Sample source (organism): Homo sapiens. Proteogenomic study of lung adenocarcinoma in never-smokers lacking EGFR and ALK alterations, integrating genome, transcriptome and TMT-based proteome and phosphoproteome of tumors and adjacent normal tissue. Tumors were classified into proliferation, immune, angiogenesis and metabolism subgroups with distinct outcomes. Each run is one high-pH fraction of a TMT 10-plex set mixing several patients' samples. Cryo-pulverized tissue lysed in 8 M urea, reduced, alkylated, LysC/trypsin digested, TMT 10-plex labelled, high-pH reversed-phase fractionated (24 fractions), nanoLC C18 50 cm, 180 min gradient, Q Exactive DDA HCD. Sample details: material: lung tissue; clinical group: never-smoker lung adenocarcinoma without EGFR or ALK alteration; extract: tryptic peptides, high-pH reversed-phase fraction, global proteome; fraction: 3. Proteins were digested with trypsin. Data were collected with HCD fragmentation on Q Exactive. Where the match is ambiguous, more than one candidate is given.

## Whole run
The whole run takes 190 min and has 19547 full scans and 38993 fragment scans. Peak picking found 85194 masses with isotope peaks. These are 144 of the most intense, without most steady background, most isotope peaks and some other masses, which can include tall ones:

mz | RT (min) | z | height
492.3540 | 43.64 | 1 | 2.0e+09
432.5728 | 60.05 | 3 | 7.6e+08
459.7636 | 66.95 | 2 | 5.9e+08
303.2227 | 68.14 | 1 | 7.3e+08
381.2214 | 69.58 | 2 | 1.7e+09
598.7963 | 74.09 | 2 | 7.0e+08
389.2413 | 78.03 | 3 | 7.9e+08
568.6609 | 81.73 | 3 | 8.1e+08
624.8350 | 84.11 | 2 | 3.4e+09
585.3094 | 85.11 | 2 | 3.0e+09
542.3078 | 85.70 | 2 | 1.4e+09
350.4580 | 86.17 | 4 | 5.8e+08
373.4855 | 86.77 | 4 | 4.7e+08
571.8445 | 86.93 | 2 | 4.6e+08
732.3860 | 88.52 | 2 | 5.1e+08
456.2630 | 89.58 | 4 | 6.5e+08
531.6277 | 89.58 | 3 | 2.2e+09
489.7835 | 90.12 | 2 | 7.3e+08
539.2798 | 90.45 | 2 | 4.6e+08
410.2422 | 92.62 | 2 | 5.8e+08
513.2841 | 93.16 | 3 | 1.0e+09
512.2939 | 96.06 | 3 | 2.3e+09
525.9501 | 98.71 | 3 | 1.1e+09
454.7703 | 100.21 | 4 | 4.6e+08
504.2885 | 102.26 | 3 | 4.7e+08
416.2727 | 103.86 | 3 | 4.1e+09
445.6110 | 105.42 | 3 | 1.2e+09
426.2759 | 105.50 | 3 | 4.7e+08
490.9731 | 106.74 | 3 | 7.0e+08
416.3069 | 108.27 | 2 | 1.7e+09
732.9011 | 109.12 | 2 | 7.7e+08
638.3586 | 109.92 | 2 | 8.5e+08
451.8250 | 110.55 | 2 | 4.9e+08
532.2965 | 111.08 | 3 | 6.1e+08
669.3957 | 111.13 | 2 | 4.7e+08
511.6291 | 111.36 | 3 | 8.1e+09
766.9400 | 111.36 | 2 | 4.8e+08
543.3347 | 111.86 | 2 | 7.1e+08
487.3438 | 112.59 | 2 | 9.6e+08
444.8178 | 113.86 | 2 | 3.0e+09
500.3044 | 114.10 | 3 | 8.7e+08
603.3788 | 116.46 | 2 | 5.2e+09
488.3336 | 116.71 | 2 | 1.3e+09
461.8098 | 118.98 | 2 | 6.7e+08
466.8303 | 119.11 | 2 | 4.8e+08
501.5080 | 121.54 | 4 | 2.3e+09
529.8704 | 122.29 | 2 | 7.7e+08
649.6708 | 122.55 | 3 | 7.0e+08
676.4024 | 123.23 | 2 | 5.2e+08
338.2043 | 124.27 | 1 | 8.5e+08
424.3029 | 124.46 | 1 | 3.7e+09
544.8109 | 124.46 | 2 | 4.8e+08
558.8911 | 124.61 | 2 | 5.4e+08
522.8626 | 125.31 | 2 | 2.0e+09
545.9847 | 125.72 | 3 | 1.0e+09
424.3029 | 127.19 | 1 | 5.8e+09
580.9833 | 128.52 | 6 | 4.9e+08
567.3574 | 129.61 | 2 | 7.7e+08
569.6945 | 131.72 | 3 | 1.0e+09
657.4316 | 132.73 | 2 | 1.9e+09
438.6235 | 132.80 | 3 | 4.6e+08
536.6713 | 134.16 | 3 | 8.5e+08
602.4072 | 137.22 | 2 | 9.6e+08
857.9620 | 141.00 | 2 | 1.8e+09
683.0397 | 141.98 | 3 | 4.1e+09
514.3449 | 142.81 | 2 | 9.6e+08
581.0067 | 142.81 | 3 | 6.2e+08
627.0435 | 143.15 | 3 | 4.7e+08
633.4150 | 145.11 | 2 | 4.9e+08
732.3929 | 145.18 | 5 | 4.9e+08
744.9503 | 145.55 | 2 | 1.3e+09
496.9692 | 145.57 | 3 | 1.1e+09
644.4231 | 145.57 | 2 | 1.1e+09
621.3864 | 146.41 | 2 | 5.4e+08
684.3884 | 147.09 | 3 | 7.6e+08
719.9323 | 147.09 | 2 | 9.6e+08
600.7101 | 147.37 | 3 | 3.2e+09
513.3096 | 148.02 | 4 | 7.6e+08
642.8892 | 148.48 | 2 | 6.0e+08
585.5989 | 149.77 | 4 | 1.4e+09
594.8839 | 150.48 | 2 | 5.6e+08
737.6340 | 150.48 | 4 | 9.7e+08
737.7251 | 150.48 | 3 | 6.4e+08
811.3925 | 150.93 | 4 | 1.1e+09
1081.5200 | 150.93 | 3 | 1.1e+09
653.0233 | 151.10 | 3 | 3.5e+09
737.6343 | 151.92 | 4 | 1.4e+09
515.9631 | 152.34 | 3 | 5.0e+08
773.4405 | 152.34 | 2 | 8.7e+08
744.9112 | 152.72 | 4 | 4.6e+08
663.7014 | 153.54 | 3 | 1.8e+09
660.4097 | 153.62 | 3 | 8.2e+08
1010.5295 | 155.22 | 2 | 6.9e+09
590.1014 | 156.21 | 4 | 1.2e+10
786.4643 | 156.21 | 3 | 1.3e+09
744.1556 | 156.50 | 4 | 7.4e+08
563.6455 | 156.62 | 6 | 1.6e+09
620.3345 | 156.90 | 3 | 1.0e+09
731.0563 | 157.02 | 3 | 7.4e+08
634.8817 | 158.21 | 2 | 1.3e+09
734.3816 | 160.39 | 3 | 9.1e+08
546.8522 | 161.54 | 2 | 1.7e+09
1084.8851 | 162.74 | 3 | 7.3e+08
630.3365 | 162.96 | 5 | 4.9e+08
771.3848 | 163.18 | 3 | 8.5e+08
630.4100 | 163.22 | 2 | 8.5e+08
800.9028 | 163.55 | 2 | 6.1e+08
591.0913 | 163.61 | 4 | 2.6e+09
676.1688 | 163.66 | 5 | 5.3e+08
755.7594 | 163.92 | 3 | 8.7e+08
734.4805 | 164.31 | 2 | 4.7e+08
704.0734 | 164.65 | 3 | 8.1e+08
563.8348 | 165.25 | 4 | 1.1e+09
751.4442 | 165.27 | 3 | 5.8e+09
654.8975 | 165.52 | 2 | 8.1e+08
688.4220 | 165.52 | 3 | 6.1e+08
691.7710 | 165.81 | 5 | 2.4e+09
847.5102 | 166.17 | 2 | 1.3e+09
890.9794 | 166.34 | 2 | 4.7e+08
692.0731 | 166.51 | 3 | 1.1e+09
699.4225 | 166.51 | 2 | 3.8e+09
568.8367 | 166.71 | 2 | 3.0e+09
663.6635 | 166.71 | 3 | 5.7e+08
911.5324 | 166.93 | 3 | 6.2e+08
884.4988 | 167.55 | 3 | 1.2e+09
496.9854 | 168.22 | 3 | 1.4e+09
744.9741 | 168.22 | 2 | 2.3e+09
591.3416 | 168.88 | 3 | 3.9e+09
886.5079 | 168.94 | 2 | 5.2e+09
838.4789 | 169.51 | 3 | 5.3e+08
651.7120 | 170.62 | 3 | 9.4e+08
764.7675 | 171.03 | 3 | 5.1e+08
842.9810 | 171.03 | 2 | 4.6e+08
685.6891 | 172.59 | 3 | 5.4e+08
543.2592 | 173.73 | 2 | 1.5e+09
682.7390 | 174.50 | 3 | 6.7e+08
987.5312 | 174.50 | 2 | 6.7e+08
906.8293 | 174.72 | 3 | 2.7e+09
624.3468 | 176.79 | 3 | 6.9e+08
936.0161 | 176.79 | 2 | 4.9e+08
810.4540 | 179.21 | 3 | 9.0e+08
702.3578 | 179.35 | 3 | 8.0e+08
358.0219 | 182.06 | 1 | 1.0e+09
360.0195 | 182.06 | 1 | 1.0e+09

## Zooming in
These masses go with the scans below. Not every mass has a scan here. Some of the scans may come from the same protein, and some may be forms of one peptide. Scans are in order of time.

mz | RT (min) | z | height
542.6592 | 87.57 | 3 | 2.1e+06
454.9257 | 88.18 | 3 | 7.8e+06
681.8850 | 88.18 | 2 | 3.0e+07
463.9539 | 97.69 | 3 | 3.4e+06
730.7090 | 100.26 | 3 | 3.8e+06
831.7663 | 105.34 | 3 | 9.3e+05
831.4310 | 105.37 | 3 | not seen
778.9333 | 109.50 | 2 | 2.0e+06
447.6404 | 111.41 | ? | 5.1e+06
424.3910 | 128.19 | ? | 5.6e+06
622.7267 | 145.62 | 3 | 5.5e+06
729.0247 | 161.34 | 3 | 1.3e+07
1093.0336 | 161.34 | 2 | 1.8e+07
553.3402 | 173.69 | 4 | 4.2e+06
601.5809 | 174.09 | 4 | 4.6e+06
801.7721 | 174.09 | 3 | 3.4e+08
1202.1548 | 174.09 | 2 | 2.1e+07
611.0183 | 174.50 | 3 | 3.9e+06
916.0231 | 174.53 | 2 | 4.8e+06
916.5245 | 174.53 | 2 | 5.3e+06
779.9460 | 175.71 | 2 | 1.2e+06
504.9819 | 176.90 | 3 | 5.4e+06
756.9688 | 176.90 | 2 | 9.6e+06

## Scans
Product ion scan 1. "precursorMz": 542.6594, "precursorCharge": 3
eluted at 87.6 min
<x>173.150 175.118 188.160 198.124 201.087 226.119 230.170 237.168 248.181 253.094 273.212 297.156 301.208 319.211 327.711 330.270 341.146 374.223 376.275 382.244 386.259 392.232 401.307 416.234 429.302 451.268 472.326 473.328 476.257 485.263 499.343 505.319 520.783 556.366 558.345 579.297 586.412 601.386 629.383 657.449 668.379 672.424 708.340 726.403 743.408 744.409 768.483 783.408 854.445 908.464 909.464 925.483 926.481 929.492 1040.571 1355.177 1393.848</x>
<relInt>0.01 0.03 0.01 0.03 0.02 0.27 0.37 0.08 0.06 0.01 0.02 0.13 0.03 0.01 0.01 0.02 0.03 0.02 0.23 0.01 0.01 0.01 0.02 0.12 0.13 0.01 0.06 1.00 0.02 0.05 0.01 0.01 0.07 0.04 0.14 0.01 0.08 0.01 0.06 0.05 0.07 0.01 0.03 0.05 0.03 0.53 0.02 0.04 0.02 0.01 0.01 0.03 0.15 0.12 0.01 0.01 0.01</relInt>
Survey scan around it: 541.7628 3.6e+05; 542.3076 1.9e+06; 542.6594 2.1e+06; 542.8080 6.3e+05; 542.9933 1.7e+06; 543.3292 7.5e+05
Peptide: K[+229.1629]AEADPQAIPK[+229.1629]
ID confidence: 95%
Peak assignments:
m/z 376.28: y(1)
m/z 473.33: y(2)
m/z 237.17: y(2)++
m/z 586.41: y(3)
m/z 657.45: y(4)
m/z 429.30: b(2)
m/z 558.35: b(3)
m/z 629.38: b(4)
m/z 744.41: b(5)
m/z 485.26: b(7)++
m/z 520.78: b(8)++
m/z 768.48: y(5)-NH3
m/z 726.40: b(5)-H2O
m/z 476.26: b(7)-H2O++
m/z 330.27: a(1)
m/z 401.31: a(2)
m/z 601.39: a(4)
m/z 198.12: internal PQ-CO
m/z 201.09: internal AE
m/z 226.12: internal PQ
m/z 297.16: internal PQA
m/z 341.15: internal DPQ
m/z 230.17: whole tag

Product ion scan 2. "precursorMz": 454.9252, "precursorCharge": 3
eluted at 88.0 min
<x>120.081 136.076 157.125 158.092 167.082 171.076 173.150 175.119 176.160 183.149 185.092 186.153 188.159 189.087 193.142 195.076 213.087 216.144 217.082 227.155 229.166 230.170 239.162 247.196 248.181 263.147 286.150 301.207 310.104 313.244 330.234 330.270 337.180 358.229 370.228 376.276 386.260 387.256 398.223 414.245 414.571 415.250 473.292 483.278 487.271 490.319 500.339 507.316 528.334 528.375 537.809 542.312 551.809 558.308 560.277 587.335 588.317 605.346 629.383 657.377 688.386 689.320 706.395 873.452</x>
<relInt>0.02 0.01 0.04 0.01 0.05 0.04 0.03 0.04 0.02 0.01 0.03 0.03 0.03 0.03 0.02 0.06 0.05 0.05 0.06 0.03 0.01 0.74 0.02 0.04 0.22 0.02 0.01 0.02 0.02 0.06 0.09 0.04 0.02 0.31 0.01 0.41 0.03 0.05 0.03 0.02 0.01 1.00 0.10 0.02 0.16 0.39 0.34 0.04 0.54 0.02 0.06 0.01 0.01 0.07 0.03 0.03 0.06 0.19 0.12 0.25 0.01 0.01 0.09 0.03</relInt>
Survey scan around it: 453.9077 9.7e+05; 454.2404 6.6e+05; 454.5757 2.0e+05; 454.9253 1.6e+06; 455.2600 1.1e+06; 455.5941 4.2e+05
Peptide: [+229.1629]-QGLETDNK[+229.1629]
ID confidence: 99%
Peak assignments:
m/z 376.28: y(1)
m/z 490.32: y(2)
m/z 605.35: y(3)
m/z 706.40: y(4)
m/z 358.23: b(1)
m/z 415.25: b(2)
m/z 528.33: b(3)
m/z 657.38: b(4)
m/z 873.45: b(6)
m/z 473.29: y(2)-NH3
m/z 587.34: y(3)-H2O
m/z 588.32: y(3)-NH3
m/z 688.39: y(4)-H2O
m/z 398.22: b(2)-NH3
m/z 330.23: a(1)
m/z 387.26: a(2)
m/z 500.34: a(3)
m/z 629.38: a(4)
m/z 189.09: internal TD-CO
m/z 217.08: internal TD
m/z 230.17: whole tag
Another precursor seems to contribute: [+229.1629]-AADALEEQQR, 3+, precursor 453.91. Ions: y(1) 175.12, b(3) 487.27, b(4) 558.31, y(4) 560.28, y(5) 689.32

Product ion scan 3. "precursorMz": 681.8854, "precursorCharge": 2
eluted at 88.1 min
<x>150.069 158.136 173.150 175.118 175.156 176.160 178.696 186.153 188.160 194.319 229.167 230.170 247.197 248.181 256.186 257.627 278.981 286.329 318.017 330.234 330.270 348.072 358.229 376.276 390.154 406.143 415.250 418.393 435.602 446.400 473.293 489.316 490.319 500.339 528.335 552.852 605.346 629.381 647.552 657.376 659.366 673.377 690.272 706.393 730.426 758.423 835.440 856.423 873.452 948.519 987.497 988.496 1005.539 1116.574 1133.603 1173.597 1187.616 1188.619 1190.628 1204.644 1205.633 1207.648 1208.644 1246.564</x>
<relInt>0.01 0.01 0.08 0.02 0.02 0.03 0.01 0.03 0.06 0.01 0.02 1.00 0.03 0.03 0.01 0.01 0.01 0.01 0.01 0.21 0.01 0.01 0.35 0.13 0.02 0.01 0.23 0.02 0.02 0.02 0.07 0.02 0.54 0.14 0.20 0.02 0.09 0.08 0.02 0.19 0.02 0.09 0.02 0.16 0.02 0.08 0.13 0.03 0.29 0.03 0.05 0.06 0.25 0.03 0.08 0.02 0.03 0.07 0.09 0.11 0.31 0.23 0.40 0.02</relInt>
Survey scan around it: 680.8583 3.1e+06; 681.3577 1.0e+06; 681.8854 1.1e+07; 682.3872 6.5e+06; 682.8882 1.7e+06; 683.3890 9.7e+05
The same neutral mass as scan 2, at another charge and at about the same time. Shared peaks include that scan's b(2), b(3), b(4), b(6), y(1), y(2), y(3) and y(4).
Peptide: [+229.1629]-QGLETDNK[+229.1629]
ID confidence: 99%
Peak assignments:
m/z 376.28: y(1)
m/z 490.32: y(2)
m/z 605.35: y(3)
m/z 706.39: y(4)
m/z 835.44: y(5)
m/z 948.52: y(6)
m/z 1005.54: y(7)
m/z 358.23: b(1)
m/z 415.25: b(2)
m/z 528.34: b(3)
m/z 657.38: b(4)
m/z 758.42: b(5)
m/z 873.45: b(6)
m/z 987.50: b(7)
m/z 473.29: y(2)-NH3
m/z 856.42: b(6)-NH3
m/z 330.23: a(1)
m/z 500.34: a(3)
m/z 629.38: a(4)
m/z 730.43: a(5)
m/z 673.38: precursor-NH3++
m/z 230.17: whole tag

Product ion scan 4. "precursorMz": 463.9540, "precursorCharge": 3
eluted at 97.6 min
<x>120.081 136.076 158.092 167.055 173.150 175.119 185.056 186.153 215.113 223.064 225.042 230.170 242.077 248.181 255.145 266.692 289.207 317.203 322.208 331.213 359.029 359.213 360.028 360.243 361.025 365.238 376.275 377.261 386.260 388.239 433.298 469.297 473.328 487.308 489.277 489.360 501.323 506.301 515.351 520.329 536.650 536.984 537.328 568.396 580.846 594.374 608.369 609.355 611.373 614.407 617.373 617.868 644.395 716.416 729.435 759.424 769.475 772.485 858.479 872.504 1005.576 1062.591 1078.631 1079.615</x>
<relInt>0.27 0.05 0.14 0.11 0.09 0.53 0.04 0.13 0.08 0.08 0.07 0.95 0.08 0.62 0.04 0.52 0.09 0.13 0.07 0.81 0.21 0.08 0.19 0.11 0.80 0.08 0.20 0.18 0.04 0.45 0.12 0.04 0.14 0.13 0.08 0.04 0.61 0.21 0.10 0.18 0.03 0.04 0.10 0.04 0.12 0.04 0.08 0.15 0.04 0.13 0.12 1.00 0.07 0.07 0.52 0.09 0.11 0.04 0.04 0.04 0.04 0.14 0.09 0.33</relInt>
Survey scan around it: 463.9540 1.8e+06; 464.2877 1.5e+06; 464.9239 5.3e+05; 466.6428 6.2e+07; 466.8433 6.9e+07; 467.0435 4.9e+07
Peptide: [+229.1629]-SALLDEK[+229.1629]R
ID confidence: 95%
Peak assignments:
m/z 175.12: y(1)
m/z 266.69: y(2)++
m/z 331.21: y(3)++
m/z 537.33: y(7)++
m/z 317.20: b(1)
m/z 388.24: b(2)
m/z 501.32: b(3)
m/z 614.41: b(4)
m/z 729.44: b(5)
m/z 858.48: b(6)
m/z 608.37: b(7)++
m/z 158.09: y(1)-NH3
m/z 515.35: y(2)-NH3
m/z 644.40: y(3)-NH3
m/z 322.21: y(3)-H2O++
m/z 759.42: y(4)-NH3
m/z 872.50: y(5)-NH3
m/z 289.21: a(1)
m/z 360.24: a(2)
m/z 473.33: a(3)
m/z 230.17: whole tag

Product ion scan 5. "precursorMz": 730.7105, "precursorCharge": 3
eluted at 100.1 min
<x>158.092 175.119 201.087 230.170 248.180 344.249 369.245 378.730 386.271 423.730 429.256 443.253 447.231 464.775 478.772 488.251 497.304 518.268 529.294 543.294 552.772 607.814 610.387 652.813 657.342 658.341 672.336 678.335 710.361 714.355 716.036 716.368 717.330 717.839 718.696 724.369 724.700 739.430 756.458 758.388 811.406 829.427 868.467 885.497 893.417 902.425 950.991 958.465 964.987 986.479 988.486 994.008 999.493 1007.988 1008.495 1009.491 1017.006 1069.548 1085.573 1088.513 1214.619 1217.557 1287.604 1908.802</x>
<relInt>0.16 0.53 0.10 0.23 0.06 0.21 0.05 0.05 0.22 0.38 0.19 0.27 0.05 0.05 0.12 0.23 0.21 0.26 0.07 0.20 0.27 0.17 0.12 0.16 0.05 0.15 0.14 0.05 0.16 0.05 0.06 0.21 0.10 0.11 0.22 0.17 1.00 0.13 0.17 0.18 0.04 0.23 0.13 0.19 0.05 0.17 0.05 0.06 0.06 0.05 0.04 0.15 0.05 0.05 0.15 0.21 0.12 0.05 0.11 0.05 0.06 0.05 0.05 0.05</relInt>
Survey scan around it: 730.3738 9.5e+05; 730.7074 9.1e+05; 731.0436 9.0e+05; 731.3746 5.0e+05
Peptide: [+229.1629]-RQLEEAEEEATRANASR with an M+1 precursor
ID confidence: 99%
Peak assignments:
m/z 175.12: y(1)
m/z 447.23: y(4)
m/z 518.27: y(5)
m/z 423.73: y(8)++
m/z 488.25: y(9)++
m/z 552.77: y(10)++
m/z 652.81: y(12)++
m/z 717.33: y(13)++
m/z 902.43: y(16)++
m/z 386.27: b(1)
m/z 756.46: b(4)
m/z 378.73: b(4)++
m/z 885.50: b(5)
m/z 443.25: b(5)++
m/z 478.77: b(6)++
m/z 1085.57: b(7)
m/z 543.29: b(7)++
m/z 1214.62: b(8)
m/z 607.81: b(8)++
m/z 672.34: b(9)++
m/z 158.09: y(1)-NH3
m/z 657.34: y(6)-NH3
m/z 829.43: y(8)-NH3
m/z 958.47: y(9)-NH3
m/z 893.42: y(16)-H2O++
m/z 497.30: b(2)-NH3
m/z 610.39: b(3)-NH3
m/z 739.43: b(4)-NH3
m/z 868.47: b(5)-NH3
m/z 999.49: b(16)-NH3++
m/z 724.37: precursor-H2O+++
m/z 724.70: precursor-NH3+++
m/z 201.09: internal EA
m/z 230.17: whole tag
m/z 658.34: y(6)-NH3 iso1

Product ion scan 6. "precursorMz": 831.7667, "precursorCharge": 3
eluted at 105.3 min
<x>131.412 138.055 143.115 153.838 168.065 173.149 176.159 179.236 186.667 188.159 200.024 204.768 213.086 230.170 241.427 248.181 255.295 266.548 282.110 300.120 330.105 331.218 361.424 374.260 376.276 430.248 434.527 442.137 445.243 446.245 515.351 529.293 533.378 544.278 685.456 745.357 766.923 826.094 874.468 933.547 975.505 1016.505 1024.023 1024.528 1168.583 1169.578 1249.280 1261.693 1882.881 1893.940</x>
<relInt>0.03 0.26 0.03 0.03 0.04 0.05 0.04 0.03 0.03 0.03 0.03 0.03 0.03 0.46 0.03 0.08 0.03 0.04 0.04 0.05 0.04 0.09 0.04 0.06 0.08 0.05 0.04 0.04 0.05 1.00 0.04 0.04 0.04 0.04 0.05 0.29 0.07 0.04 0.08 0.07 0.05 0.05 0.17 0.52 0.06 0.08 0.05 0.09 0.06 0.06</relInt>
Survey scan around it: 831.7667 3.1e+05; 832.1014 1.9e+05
Peptide: [+229.1629]-TDPSDSQTGLAEQC[+57.0215]AGIRK[+229.1629] with an M+1 precursor
ID confidence: 90%
Peak assignments:
m/z 376.28: y(1)
m/z 933.55: y(6)
m/z 1261.69: y(9)
m/z 766.92: y(12)++
m/z 874.47: y(14)++
m/z 975.51: y(16)++
m/z 1024.02: y(17)++
m/z 331.22: b(1)
m/z 446.25: b(2)
m/z 745.36: b(5)
m/z 515.35: y(2)-NH3
m/z 685.46: y(4)-NH3
m/z 213.09: internal DP
m/z 282.11: internal DPS-H2O
m/z 300.12: internal DPS
m/z 230.17: whole tag
m/z 1024.53: y(17)++ iso1

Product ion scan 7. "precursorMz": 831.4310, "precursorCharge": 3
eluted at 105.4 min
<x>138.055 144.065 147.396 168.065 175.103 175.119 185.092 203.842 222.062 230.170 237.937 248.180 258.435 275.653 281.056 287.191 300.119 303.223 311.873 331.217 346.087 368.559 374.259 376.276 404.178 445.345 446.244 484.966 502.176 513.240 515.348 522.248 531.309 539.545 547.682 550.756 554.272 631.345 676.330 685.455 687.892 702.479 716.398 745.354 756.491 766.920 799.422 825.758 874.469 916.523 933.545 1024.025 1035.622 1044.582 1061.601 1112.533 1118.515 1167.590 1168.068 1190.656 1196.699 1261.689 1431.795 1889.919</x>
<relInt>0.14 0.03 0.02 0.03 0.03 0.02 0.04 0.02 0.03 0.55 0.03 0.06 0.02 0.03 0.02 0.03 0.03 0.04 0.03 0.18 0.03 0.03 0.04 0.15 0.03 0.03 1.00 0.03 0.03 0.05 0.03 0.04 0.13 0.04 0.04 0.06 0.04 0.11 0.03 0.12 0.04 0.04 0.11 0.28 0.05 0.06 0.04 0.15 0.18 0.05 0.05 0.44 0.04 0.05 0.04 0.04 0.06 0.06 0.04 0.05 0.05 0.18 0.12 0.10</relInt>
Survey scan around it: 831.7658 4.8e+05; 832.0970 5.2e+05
Peptide: [+229.1629]-TDPSDSQTGLAEQC[+57.0215]AGIRK[+229.1629]
ID confidence: 99%
Peak assignments:
m/z 376.28: y(1)
m/z 702.48: y(4)
m/z 933.55: y(6)
m/z 1061.60: y(7)
m/z 531.31: y(7)++
m/z 1190.66: y(8)
m/z 1261.69: y(9)
m/z 631.35: y(9)++
m/z 687.89: y(10)++
m/z 1431.80: y(11)
m/z 716.40: y(11)++
m/z 766.92: y(12)++
m/z 874.47: y(14)++
m/z 1024.03: y(17)++
m/z 331.22: b(1)
m/z 446.24: b(2)
m/z 745.35: b(5)
m/z 1118.52: b(9)
m/z 515.35: y(2)-NH3
m/z 685.46: y(4)-NH3
m/z 756.49: y(5)-NH3
m/z 916.52: y(6)-NH3
m/z 1044.58: y(7)-NH3
m/z 303.22: a(1)
m/z 825.76: precursor-NH3+++
m/z 185.09: internal PS
m/z 300.12: internal DPS
m/z 230.17: whole tag

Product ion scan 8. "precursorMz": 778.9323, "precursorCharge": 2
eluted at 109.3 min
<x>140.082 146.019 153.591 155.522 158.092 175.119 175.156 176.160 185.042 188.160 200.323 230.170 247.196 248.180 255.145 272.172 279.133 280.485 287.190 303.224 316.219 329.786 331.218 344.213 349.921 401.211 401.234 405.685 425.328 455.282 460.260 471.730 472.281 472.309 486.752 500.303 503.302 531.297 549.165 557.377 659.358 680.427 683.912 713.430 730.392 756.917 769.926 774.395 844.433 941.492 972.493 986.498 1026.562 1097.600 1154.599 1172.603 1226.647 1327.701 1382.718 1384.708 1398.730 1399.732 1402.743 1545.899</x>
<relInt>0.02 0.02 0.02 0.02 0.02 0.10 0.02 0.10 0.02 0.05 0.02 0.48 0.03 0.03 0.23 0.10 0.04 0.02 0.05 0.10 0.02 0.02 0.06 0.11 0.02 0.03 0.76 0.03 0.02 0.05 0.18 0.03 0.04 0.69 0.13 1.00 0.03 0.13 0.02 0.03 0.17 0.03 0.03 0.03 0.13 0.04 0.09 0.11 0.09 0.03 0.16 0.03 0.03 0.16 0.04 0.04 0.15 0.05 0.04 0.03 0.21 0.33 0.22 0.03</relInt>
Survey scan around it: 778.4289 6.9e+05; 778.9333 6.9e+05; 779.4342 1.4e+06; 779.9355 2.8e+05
Peptide: [+229.1629]-TEAQANQISLPR
ID confidence: 99%
Peak assignments:
m/z 175.12: y(1)
m/z 272.17: y(2)
m/z 713.43: y(6)
m/z 1026.56: y(9)
m/z 1097.60: y(10)
m/z 1226.65: y(11)
m/z 331.22: b(1)
m/z 460.26: b(2)
m/z 531.30: b(3)
m/z 659.36: b(4)
m/z 730.39: b(5)
m/z 844.43: b(6)
m/z 972.49: b(7)
m/z 1172.60: b(9)
m/z 158.09: y(1)-NH3
m/z 255.15: y(2)-NH3
m/z 1154.60: b(9)-H2O
m/z 303.22: a(1)
m/z 503.30: a(3)
m/z 769.93: precursor-H2O++
m/z 230.17: whole tag

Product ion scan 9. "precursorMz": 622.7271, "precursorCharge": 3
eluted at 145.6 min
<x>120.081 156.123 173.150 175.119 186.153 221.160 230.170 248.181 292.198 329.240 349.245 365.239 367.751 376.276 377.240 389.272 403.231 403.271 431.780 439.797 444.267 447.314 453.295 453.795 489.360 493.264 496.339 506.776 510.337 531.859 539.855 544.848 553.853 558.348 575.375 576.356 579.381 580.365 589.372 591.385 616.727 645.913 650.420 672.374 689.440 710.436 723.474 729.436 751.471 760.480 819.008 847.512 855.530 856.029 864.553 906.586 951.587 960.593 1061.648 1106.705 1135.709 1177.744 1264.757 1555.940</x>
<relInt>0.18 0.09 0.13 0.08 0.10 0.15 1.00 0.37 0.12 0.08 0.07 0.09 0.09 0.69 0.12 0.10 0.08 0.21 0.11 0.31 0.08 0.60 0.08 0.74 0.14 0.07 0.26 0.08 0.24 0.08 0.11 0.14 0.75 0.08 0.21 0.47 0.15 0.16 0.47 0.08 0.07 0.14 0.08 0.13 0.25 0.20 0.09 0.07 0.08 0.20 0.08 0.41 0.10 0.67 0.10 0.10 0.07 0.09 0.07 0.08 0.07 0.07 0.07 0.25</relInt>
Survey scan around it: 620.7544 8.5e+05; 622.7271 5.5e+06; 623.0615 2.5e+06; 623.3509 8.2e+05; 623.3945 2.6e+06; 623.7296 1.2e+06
Peptide: [+229.1629]-FK[+229.1629]ATISALEAK[+229.1629]
ID confidence: 99%
Peak assignments:
m/z 376.28: y(1)
m/z 447.31: y(2)
m/z 576.36: y(3)
m/z 689.44: y(4)
m/z 760.48: y(5)
m/z 847.51: y(6)
m/z 960.59: y(7)
m/z 1061.65: y(8)
m/z 377.24: b(1)
m/z 367.75: b(2)++
m/z 403.27: b(3)++
m/z 906.59: b(4)
m/z 453.80: b(4)++
m/z 510.34: b(5)++
m/z 1106.71: b(6)
m/z 553.85: b(6)++
m/z 1177.74: b(7)
m/z 589.37: b(7)++
m/z 645.91: b(8)++
m/z 710.44: b(9)++
m/z 558.35: y(3)-H2O
m/z 544.85: b(6)-H2O++
m/z 580.37: b(7)-H2O++
m/z 349.25: a(1)
m/z 616.73: precursor-H2O+++
m/z 120.08: immonium F
m/z 230.17: whole tag

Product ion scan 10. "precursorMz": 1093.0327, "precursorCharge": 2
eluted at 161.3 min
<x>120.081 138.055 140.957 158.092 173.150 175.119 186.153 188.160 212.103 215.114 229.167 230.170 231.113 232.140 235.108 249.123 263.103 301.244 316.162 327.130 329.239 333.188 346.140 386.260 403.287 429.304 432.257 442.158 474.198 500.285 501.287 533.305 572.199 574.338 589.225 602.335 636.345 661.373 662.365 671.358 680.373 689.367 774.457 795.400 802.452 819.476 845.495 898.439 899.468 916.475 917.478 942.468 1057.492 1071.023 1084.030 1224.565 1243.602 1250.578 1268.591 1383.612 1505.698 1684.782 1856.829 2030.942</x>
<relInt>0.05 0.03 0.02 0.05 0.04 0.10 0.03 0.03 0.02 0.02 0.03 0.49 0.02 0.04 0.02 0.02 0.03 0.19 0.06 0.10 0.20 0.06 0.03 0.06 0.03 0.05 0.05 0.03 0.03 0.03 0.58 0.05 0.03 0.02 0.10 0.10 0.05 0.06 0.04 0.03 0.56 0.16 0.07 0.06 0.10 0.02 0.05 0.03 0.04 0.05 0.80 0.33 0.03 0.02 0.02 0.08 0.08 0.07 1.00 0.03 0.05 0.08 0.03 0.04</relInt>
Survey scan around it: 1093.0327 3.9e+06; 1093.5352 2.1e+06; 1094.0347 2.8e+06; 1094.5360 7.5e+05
Peptide: [+229.1629]-VGDTSLDPNDFDFTVTGR
ID confidence: 99%
Peak assignments:
m/z 175.12: y(1)
m/z 232.14: y(2)
m/z 333.19: y(3)
m/z 432.26: y(4)
m/z 533.31: y(5)
m/z 680.37: y(6)
m/z 795.40: y(7)
m/z 942.47: y(8)
m/z 1057.49: y(9)
m/z 1268.59: y(11)
m/z 1383.61: y(12)
m/z 1684.78: y(15)
m/z 1856.83: y(17)
m/z 329.24: b(1)
m/z 386.26: b(2)
m/z 501.29: b(3)
m/z 602.34: b(4)
m/z 689.37: b(5)
m/z 802.45: b(6)
m/z 917.48: b(7)
m/z 1243.60: b(10)
m/z 1505.70: b(12)
m/z 158.09: y(1)-NH3
m/z 215.11: y(2)-NH3
m/z 316.16: y(3)-NH3
m/z 662.37: y(6)-H2O
m/z 1250.58: y(11)-H2O
m/z 671.36: b(5)-H2O
m/z 899.47: b(7)-H2O
m/z 301.24: a(1)
m/z 574.34: a(4)
m/z 661.37: a(5)
m/z 774.46: a(6)
m/z 1084.03: precursor-H2O++
m/z 212.10: internal PN
m/z 231.11: internal FT-H2O
m/z 235.11: internal DF-CO
m/z 249.12: internal FT
m/z 263.10: internal DF
m/z 327.13: internal DPN
m/z 442.16: internal DPND
m/z 474.20: internal PNDF
m/z 589.23: internal PNDFD
m/z 120.08: immonium F
m/z 230.17: whole tag

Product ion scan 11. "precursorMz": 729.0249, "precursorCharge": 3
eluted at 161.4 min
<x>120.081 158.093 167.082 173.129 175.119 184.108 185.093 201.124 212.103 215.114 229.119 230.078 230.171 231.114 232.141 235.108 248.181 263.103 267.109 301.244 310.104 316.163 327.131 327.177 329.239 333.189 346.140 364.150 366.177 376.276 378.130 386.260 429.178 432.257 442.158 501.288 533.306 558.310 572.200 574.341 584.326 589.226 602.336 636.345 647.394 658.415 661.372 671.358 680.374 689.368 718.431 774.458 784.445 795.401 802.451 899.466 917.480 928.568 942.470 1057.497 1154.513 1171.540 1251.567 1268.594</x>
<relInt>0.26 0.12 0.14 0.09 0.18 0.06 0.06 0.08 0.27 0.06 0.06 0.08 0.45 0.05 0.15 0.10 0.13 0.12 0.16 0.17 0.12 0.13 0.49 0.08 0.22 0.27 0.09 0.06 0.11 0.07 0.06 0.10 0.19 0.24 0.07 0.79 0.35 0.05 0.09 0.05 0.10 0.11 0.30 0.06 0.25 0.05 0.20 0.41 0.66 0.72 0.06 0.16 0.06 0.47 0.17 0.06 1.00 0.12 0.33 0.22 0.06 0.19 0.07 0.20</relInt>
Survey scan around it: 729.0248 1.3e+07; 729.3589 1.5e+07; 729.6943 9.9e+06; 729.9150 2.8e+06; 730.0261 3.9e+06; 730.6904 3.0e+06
The same neutral mass as scan 10, at another charge and at about the same time. The peaks in common include scan 10's y(3), y(4), y(5), y(6), y(7), y(8), y(9) and y(11).
Peptide: [+229.1629]-VGDTSLDPNDFDFTVTGR
ID confidence: 99%
Peak assignments:
m/z 175.12: y(1)
m/z 232.14: y(2)
m/z 333.19: y(3)
m/z 432.26: y(4)
m/z 533.31: y(5)
m/z 680.37: y(6)
m/z 795.40: y(7)
m/z 942.47: y(8)
m/z 1057.50: y(9)
m/z 1171.54: y(10)
m/z 1268.59: y(11)
m/z 329.24: b(1)
m/z 386.26: b(2)
m/z 501.29: b(3)
m/z 602.34: b(4)
m/z 689.37: b(5)
m/z 802.45: b(6)
m/z 917.48: b(7)
m/z 158.09: y(1)-NH3
m/z 215.11: y(2)-NH3
m/z 316.16: y(3)-NH3
m/z 1154.51: y(10)-NH3
m/z 1251.57: y(11)-NH3
m/z 584.33: b(4)-H2O
m/z 671.36: b(5)-H2O
m/z 784.45: b(6)-H2O
m/z 899.47: b(7)-H2O
m/z 301.24: a(1)
m/z 574.34: a(4)
m/z 661.37: a(5)
m/z 774.46: a(6)
m/z 173.13: internal SL-CO
m/z 184.11: internal PN-CO
m/z 201.12: internal SL
m/z 212.10: internal PN
m/z 229.12: internal LD
m/z 230.08: internal ND
m/z 235.11: internal DF-CO
m/z 263.10: internal DF
m/z 327.13: internal DPN
m/z 346.14: internal DFT-H2O
m/z 364.15: internal DFT
m/z 378.13: internal DFD
m/z 442.16: internal DPND
m/z 589.23: internal PNDFD
m/z 120.08: immonium F
m/z 230.17: whole tag

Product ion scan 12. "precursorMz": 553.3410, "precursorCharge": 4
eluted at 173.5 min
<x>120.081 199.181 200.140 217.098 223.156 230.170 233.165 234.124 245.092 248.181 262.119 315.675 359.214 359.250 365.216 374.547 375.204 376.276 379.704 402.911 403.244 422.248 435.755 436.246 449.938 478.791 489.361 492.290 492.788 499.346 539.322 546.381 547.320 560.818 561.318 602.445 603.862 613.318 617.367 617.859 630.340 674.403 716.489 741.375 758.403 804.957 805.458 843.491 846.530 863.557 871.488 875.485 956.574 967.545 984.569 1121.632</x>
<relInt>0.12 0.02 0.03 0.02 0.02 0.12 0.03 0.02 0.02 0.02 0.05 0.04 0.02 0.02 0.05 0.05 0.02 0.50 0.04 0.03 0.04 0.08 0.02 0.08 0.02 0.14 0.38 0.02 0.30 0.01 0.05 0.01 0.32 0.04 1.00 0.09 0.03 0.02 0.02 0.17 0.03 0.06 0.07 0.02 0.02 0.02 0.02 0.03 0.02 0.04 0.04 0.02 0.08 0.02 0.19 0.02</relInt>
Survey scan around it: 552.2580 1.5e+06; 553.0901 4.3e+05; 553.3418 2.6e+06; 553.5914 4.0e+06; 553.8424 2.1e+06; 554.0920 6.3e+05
Peptide: [+229.1629]-ERDQLLHILFNLIK[+229.1629]
ID confidence: 99%
Peak assignments:
m/z 376.28: y(1)
m/z 489.36: y(2)
m/z 602.45: y(3)
m/z 716.49: y(4)
m/z 863.56: y(5)
m/z 359.21: b(1)
m/z 630.34: b(3)
m/z 315.68: b(3)++
m/z 758.40: b(4)
m/z 379.70: b(4)++
m/z 871.49: b(5)
m/z 436.25: b(5)++
m/z 984.57: b(6)
m/z 492.79: b(6)++
m/z 1121.63: b(7)
m/z 561.32: b(7)++
m/z 374.55: b(7)+++
m/z 617.86: b(8)++
m/z 674.40: b(9)++
m/z 449.94: b(9)+++
m/z 804.96: b(11)++
m/z 359.25: y(1)-NH3
m/z 846.53: y(5)-NH3
m/z 613.32: b(3)-NH3
m/z 741.38: b(4)-NH3
m/z 967.55: b(6)-NH3
m/z 843.49: a(5)
m/z 956.57: a(6)
m/z 234.12: internal FN-CO
m/z 262.12: internal FN
m/z 375.20: internal LFN
m/z 492.29: internal QLLH
m/z 120.08: immonium F
m/z 230.17: whole tag
m/z 805.46: b(11)++ iso1

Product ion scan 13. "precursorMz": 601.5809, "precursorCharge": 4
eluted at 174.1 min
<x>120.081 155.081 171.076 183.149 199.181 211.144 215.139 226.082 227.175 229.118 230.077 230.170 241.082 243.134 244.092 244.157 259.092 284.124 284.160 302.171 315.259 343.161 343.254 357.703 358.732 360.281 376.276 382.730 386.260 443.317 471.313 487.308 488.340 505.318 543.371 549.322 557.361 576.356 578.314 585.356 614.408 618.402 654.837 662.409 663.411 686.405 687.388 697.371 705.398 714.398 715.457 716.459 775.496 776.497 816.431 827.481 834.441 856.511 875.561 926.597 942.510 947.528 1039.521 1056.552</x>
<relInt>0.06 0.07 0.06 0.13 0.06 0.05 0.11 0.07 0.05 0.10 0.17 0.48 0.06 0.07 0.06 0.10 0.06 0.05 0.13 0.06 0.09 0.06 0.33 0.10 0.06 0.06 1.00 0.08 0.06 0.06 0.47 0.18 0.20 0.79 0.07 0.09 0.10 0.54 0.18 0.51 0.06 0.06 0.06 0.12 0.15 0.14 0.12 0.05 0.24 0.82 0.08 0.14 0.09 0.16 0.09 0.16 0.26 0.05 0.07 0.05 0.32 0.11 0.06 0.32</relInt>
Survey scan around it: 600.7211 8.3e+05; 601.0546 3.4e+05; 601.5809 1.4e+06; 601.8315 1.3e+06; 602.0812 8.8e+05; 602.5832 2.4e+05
Peptide: [+229.1629]-LQNELDNVSTLLEEAEK[+229.1629]
ID confidence: 99%
Peak assignments:
m/z 376.28: y(1)
m/z 505.32: y(2)
m/z 576.36: y(3)
m/z 705.40: y(4)
m/z 834.44: y(5)
m/z 947.53: y(6)
m/z 343.25: b(1)
m/z 471.31: b(2)
m/z 585.36: b(3)
m/z 714.40: b(4)
m/z 827.48: b(5)
m/z 942.51: b(6)
m/z 1056.55: b(7)
m/z 487.31: y(2)-H2O
m/z 244.16: y(2)-H2O++
m/z 687.39: y(4)-H2O
m/z 816.43: y(5)-H2O
m/z 697.37: b(4)-NH3
m/z 1039.52: b(7)-NH3
m/z 315.26: a(1)
m/z 443.32: a(2)
m/z 557.36: a(3)
m/z 686.41: a(4)
m/z 199.18: internal LL-CO
m/z 215.14: internal TL
m/z 226.08: internal NE-H2O
m/z 227.18: internal LL
m/z 229.12: internal LD
m/z 230.08: internal DN
m/z 241.08: internal EE-H2O
m/z 243.13: internal EL
m/z 244.09: internal NE
m/z 259.09: internal EE
m/z 284.16: internal STL-H2O
m/z 302.17: internal STL
m/z 343.16: internal LDN
m/z 230.17: whole tag

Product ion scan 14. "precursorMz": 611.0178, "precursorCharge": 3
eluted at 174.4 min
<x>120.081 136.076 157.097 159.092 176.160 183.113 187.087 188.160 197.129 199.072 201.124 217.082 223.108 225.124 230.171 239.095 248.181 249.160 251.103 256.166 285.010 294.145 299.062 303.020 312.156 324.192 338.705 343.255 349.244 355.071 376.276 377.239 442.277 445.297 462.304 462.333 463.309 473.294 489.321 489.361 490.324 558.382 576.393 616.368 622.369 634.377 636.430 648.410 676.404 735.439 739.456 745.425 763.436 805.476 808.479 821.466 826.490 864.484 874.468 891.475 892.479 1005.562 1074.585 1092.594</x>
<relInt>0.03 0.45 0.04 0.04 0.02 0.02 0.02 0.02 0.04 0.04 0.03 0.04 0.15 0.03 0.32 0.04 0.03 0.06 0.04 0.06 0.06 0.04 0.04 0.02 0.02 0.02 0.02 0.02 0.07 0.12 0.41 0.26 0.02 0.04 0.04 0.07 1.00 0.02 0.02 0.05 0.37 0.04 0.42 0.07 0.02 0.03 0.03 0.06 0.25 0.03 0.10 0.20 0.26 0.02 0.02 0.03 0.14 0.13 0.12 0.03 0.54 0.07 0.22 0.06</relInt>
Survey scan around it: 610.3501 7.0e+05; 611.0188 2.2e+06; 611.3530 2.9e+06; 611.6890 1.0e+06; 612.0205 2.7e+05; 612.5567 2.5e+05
Peptide: [+229.1629]-FIWSEISYLSK[+229.1629]
ID confidence: 99%
Peak assignments:
m/z 376.28: y(1)
m/z 463.31: y(2)
m/z 576.39: y(3)
m/z 739.46: y(4)
m/z 826.49: y(5)
m/z 377.24: b(1)
m/z 490.32: b(2)
m/z 676.40: b(3)
m/z 763.44: b(4)
m/z 892.48: b(5)
m/z 1005.56: b(6)
m/z 1092.59: b(7)
m/z 445.30: y(2)-H2O
m/z 558.38: y(3)-H2O
m/z 808.48: y(5)-H2O
m/z 745.43: b(4)-H2O
m/z 874.47: b(5)-H2O
m/z 1074.59: b(7)-H2O
m/z 349.24: a(1)
m/z 462.33: a(2)
m/z 648.41: a(3)
m/z 735.44: a(4)
m/z 864.48: a(5)
m/z 183.11: internal IS-H2O
m/z 199.07: internal SE-H2O
m/z 201.12: internal IS
m/z 217.08: internal SE
m/z 223.11: internal SY-CO
m/z 251.10: internal SY
m/z 120.08: immonium F
m/z 136.08: immonium Y
m/z 159.09: immonium W
m/z 230.17: whole tag

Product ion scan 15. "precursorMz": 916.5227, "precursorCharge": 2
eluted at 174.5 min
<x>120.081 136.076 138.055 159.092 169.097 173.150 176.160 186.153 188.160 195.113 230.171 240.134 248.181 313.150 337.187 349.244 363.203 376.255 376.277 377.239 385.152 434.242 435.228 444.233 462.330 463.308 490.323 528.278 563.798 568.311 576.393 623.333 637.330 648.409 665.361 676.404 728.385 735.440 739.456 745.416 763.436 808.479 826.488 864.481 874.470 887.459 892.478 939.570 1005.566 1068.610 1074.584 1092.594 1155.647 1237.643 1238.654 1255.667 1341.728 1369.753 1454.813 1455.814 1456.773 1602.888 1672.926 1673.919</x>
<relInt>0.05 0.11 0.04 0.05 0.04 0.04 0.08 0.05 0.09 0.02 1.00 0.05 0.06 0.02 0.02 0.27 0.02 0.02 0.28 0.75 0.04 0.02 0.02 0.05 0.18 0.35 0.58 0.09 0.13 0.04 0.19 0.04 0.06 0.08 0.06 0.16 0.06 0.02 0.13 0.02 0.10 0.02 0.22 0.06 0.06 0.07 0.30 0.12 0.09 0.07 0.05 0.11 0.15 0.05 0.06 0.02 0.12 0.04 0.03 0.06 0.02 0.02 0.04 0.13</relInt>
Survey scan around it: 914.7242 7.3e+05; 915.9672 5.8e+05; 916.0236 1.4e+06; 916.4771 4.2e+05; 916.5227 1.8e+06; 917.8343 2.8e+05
Peptide: [+229.1629]-FIWSEISYLSK[+229.1629] with an M+1 precursor
ID confidence: 99%
Peak assignments:
m/z 376.28: y(1)
m/z 463.31: y(2)
m/z 576.39: y(3)
m/z 739.46: y(4)
m/z 826.49: y(5)
m/z 939.57: y(6)
m/z 1068.61: y(7)
m/z 1155.65: y(8)
m/z 1341.73: y(9)
m/z 1454.81: y(10)
m/z 377.24: b(1)
m/z 490.32: b(2)
m/z 676.40: b(3)
m/z 763.44: b(4)
m/z 892.48: b(5)
m/z 1005.57: b(6)
m/z 1092.59: b(7)
m/z 1255.67: b(8)
m/z 808.48: y(5)-H2O
m/z 874.47: b(5)-H2O
m/z 1074.58: b(7)-H2O
m/z 1237.64: b(8)-H2O
m/z 349.24: a(1)
m/z 462.33: a(2)
m/z 648.41: a(3)
m/z 735.44: a(4)
m/z 864.48: a(5)
m/z 120.08: immonium F
m/z 136.08: immonium Y
m/z 159.09: immonium W
m/z 230.17: whole tag
m/z 1238.65: b(8)-H2O iso1
m/z 1455.81: y(10) iso1

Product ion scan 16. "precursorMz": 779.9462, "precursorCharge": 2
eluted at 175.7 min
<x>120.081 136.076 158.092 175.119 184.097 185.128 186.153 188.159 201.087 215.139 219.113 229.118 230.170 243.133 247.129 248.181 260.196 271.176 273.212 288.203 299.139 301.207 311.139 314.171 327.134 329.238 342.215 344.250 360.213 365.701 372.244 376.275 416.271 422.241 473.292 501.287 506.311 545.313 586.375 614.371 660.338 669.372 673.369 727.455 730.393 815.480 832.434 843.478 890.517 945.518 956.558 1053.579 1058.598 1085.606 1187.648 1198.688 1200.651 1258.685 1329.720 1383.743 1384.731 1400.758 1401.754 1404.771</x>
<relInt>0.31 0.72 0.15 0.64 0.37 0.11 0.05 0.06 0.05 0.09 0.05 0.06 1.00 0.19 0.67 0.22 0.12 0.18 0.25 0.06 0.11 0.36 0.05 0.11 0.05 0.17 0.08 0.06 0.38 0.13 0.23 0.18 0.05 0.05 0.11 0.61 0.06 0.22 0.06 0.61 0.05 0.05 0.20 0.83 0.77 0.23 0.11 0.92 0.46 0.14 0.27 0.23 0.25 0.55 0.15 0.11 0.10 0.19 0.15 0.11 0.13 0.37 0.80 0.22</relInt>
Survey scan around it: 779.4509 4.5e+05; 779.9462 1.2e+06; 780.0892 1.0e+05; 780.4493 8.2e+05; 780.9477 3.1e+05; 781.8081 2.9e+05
Peptide: [+229.1629]-AAEILYYFALR
ID confidence: 99%
Peak assignments:
m/z 175.12: y(1)
m/z 288.20: y(2)
m/z 506.31: y(4)
m/z 669.37: y(5)
m/z 832.43: y(6)
m/z 945.52: y(7)
m/z 1058.60: y(8)
m/z 1187.65: y(9)
m/z 1258.69: y(10)
m/z 301.21: b(1)
m/z 372.24: b(2)
m/z 501.29: b(3)
m/z 614.37: b(4)
m/z 727.46: b(5)
m/z 890.52: b(6)
m/z 1053.58: b(7)
m/z 1200.65: b(8)
m/z 158.09: y(1)-NH3
m/z 271.18: y(2)-NH3
m/z 342.22: y(3)-NH3
m/z 273.21: a(1)
m/z 344.25: a(2)
m/z 473.29: a(3)
m/z 586.38: a(4)
m/z 185.13: internal AL
m/z 201.09: internal AE
m/z 215.14: internal EI-CO
m/z 219.11: internal FA
m/z 243.13: internal EI
m/z 299.14: internal YY-CO
m/z 311.14: internal YF
m/z 314.17: internal AEI
m/z 327.13: internal YY
m/z 120.08: immonium F
m/z 136.08: immonium Y
m/z 230.17: whole tag

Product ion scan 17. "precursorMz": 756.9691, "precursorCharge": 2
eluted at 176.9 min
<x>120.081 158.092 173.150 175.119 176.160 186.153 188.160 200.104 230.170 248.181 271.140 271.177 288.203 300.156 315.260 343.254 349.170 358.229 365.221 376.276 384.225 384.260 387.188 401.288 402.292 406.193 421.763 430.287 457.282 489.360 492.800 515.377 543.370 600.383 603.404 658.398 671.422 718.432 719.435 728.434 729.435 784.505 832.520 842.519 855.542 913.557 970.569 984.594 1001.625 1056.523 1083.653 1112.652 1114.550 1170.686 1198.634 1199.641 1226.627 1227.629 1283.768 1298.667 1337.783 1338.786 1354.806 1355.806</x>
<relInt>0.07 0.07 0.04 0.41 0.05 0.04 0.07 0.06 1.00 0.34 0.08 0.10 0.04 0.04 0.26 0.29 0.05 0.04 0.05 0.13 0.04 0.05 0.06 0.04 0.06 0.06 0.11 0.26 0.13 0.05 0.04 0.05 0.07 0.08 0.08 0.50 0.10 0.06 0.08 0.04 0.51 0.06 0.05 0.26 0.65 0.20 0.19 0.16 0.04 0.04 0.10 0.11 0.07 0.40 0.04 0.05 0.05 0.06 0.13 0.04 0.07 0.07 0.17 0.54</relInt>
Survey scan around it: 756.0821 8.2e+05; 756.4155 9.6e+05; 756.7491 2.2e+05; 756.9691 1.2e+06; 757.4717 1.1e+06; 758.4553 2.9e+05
Peptide: [+229.1629]-LSIDAIAAQLLR
ID confidence: 99%
Peak assignments:
m/z 175.12: y(1)
m/z 288.20: y(2)
m/z 401.29: y(3)
m/z 600.38: y(5)
m/z 671.42: y(6)
m/z 784.51: y(7)
m/z 855.54: y(8)
m/z 970.57: y(9)
m/z 1083.65: y(10)
m/z 1170.69: y(11)
m/z 343.25: b(1)
m/z 430.29: b(2)
m/z 543.37: b(3)
m/z 658.40: b(4)
m/z 729.44: b(5)
m/z 842.52: b(6)
m/z 913.56: b(7)
m/z 984.59: b(8)
m/z 1112.65: b(9)
m/z 158.09: y(1)-NH3
m/z 271.18: y(2)-NH3
m/z 384.26: y(3)-NH3
m/z 315.26: a(1)
m/z 402.29: a(2)
m/z 515.38: a(3)
m/z 200.10: internal AQ
m/z 271.14: internal AAQ
m/z 300.16: internal IDA
m/z 384.23: internal IAAQ
m/z 387.19: internal SIDA
m/z 230.17: whole tag

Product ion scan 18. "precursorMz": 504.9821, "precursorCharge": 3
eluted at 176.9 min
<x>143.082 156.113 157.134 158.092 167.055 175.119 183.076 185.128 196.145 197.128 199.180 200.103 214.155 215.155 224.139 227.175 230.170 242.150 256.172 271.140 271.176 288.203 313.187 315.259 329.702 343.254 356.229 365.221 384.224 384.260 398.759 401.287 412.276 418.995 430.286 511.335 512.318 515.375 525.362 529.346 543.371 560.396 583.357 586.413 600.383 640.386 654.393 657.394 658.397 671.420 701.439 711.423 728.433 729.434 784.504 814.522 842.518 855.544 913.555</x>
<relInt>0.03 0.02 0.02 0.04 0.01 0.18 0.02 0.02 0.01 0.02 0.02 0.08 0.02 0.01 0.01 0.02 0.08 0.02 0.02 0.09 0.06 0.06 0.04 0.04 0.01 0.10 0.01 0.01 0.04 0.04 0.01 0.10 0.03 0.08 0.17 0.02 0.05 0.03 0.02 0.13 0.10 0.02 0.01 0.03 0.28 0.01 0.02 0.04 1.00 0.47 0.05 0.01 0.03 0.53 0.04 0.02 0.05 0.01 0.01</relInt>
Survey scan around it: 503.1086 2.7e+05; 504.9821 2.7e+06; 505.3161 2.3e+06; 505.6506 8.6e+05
The same neutral mass as scan 17, in a different charge state and at about the same time. Recurring here: scan 17's b(7), y(1), y(2), y(3), y(5), y(6), y(7) and y(8).
Peptide: [+229.1629]-LSIDAIAAQLLR
ID confidence: 99%
Peak assignments:
m/z 175.12: y(1)
m/z 288.20: y(2)
m/z 401.29: y(3)
m/z 529.35: y(4)
m/z 600.38: y(5)
m/z 671.42: y(6)
m/z 784.50: y(7)
m/z 855.54: y(8)
m/z 343.25: b(1)
m/z 430.29: b(2)
m/z 543.37: b(3)
m/z 658.40: b(4)
m/z 729.43: b(5)
m/z 842.52: b(6)
m/z 913.56: b(7)
m/z 158.09: y(1)-NH3
m/z 271.18: y(2)-NH3
m/z 384.26: y(3)-NH3
m/z 511.34: y(4)-H2O
m/z 512.32: y(4)-NH3
m/z 583.36: y(5)-NH3
m/z 654.39: y(6)-NH3
m/z 412.28: b(2)-H2O
m/z 525.36: b(3)-H2O
m/z 640.39: b(4)-H2O
m/z 711.42: b(5)-H2O
m/z 315.26: a(1)
m/z 515.38: a(3)
m/z 701.44: a(5)
m/z 814.52: a(6)
m/z 143.08: internal AA
m/z 157.13: internal AI-CO
m/z 185.13: internal AI
m/z 199.18: internal LL-CO
m/z 200.10: internal AQ
m/z 214.16: internal QL-CO
m/z 227.18: internal LL
m/z 242.15: internal QL
m/z 271.14: internal AAQ
m/z 313.19: internal AQL
m/z 384.22: internal IAAQ
m/z 230.17: whole tag

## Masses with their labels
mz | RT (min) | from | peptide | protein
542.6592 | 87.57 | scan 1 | K[+229.1629]AEADPQAIPK[+229.1629] | MECP2
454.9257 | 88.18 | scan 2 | [+229.1629]-QGLETDNK[+229.1629] | MYH10
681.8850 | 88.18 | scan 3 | [+229.1629]-QGLETDNK[+229.1629] | MYH10
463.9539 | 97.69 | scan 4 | [+229.1629]-SALLDEK[+229.1629]R | MYH10
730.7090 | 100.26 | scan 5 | [+229.1629]-RQLEEAEEEATRANASR with an M+1 precursor | MYH10
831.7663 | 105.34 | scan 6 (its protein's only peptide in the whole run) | [+229.1629]-TDPSDSQTGLAEQC[+57.0215]AGIRK[+229.1629] with an M+1 precursor | CDKN1B (rests on one peptide)
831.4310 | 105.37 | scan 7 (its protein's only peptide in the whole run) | [+229.1629]-TDPSDSQTGLAEQC[+57.0215]AGIRK[+229.1629] | CDKN1B (rests on one peptide)
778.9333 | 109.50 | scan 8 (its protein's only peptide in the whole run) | [+229.1629]-TEAQANQISLPR | COMMD9 (rests on one peptide)
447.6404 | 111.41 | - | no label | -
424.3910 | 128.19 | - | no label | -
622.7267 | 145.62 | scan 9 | [+229.1629]-FK[+229.1629]ATISALEAK[+229.1629] | MYH10
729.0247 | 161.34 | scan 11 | [+229.1629]-VGDTSLDPNDFDFTVTGR | MECP2
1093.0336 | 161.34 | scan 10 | [+229.1629]-VGDTSLDPNDFDFTVTGR | MECP2
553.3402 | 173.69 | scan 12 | [+229.1629]-ERDQLLHILFNLIK[+229.1629] | RELCH
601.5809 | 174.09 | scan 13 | [+229.1629]-LQNELDNVSTLLEEAEK[+229.1629] | MYH10
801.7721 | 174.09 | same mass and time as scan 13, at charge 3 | [+229.1629]-LQNELDNVSTLLEEAEK[+229.1629] | MYH10
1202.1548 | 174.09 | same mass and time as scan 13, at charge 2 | [+229.1629]-LQNELDNVSTLLEEAEK[+229.1629] | MYH10
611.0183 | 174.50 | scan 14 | [+229.1629]-FIWSEISYLSK[+229.1629] | MAN2A1
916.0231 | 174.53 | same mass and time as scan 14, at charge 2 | [+229.1629]-FIWSEISYLSK[+229.1629] | MAN2A1
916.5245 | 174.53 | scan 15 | [+229.1629]-FIWSEISYLSK[+229.1629] with an M+1 precursor | MAN2A1
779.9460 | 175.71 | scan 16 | [+229.1629]-AAEILYYFALR | MAN2A1
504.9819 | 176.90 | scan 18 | [+229.1629]-LSIDAIAAQLLR | RELCH
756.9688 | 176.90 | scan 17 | [+229.1629]-LSIDAIAAQLLR | RELCH

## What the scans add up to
- Scans 1, 10 and 11: 2 peptides of Methyl-CpG-binding protein 2 (MECP2, P51608). These scans cover residues 145-162 and 256-266 of its 486 residues.
- Scans 2, 3, 4, 5, 9 and 13: 5 peptides of Myosin-10 (MYH10, P35580). These scans cover residues 1227-1234, 1285-1301, 1725-1732, 1812-1822 and 1884-1900 of its 1976 residues.
- Scans 12, 17 and 18: 2 peptides of RAB11-binding protein RELCH (RELCH, Q9P260). These scans cover residues 92-103 and 558-571 of its 1216 residues.
- Scans 14, 15 and 16: 2 peptides of Alpha-mannosidase 2 (MAN2A1, Q16706). These scans cover residues 211-221 and 527-537 of its 1144 residues.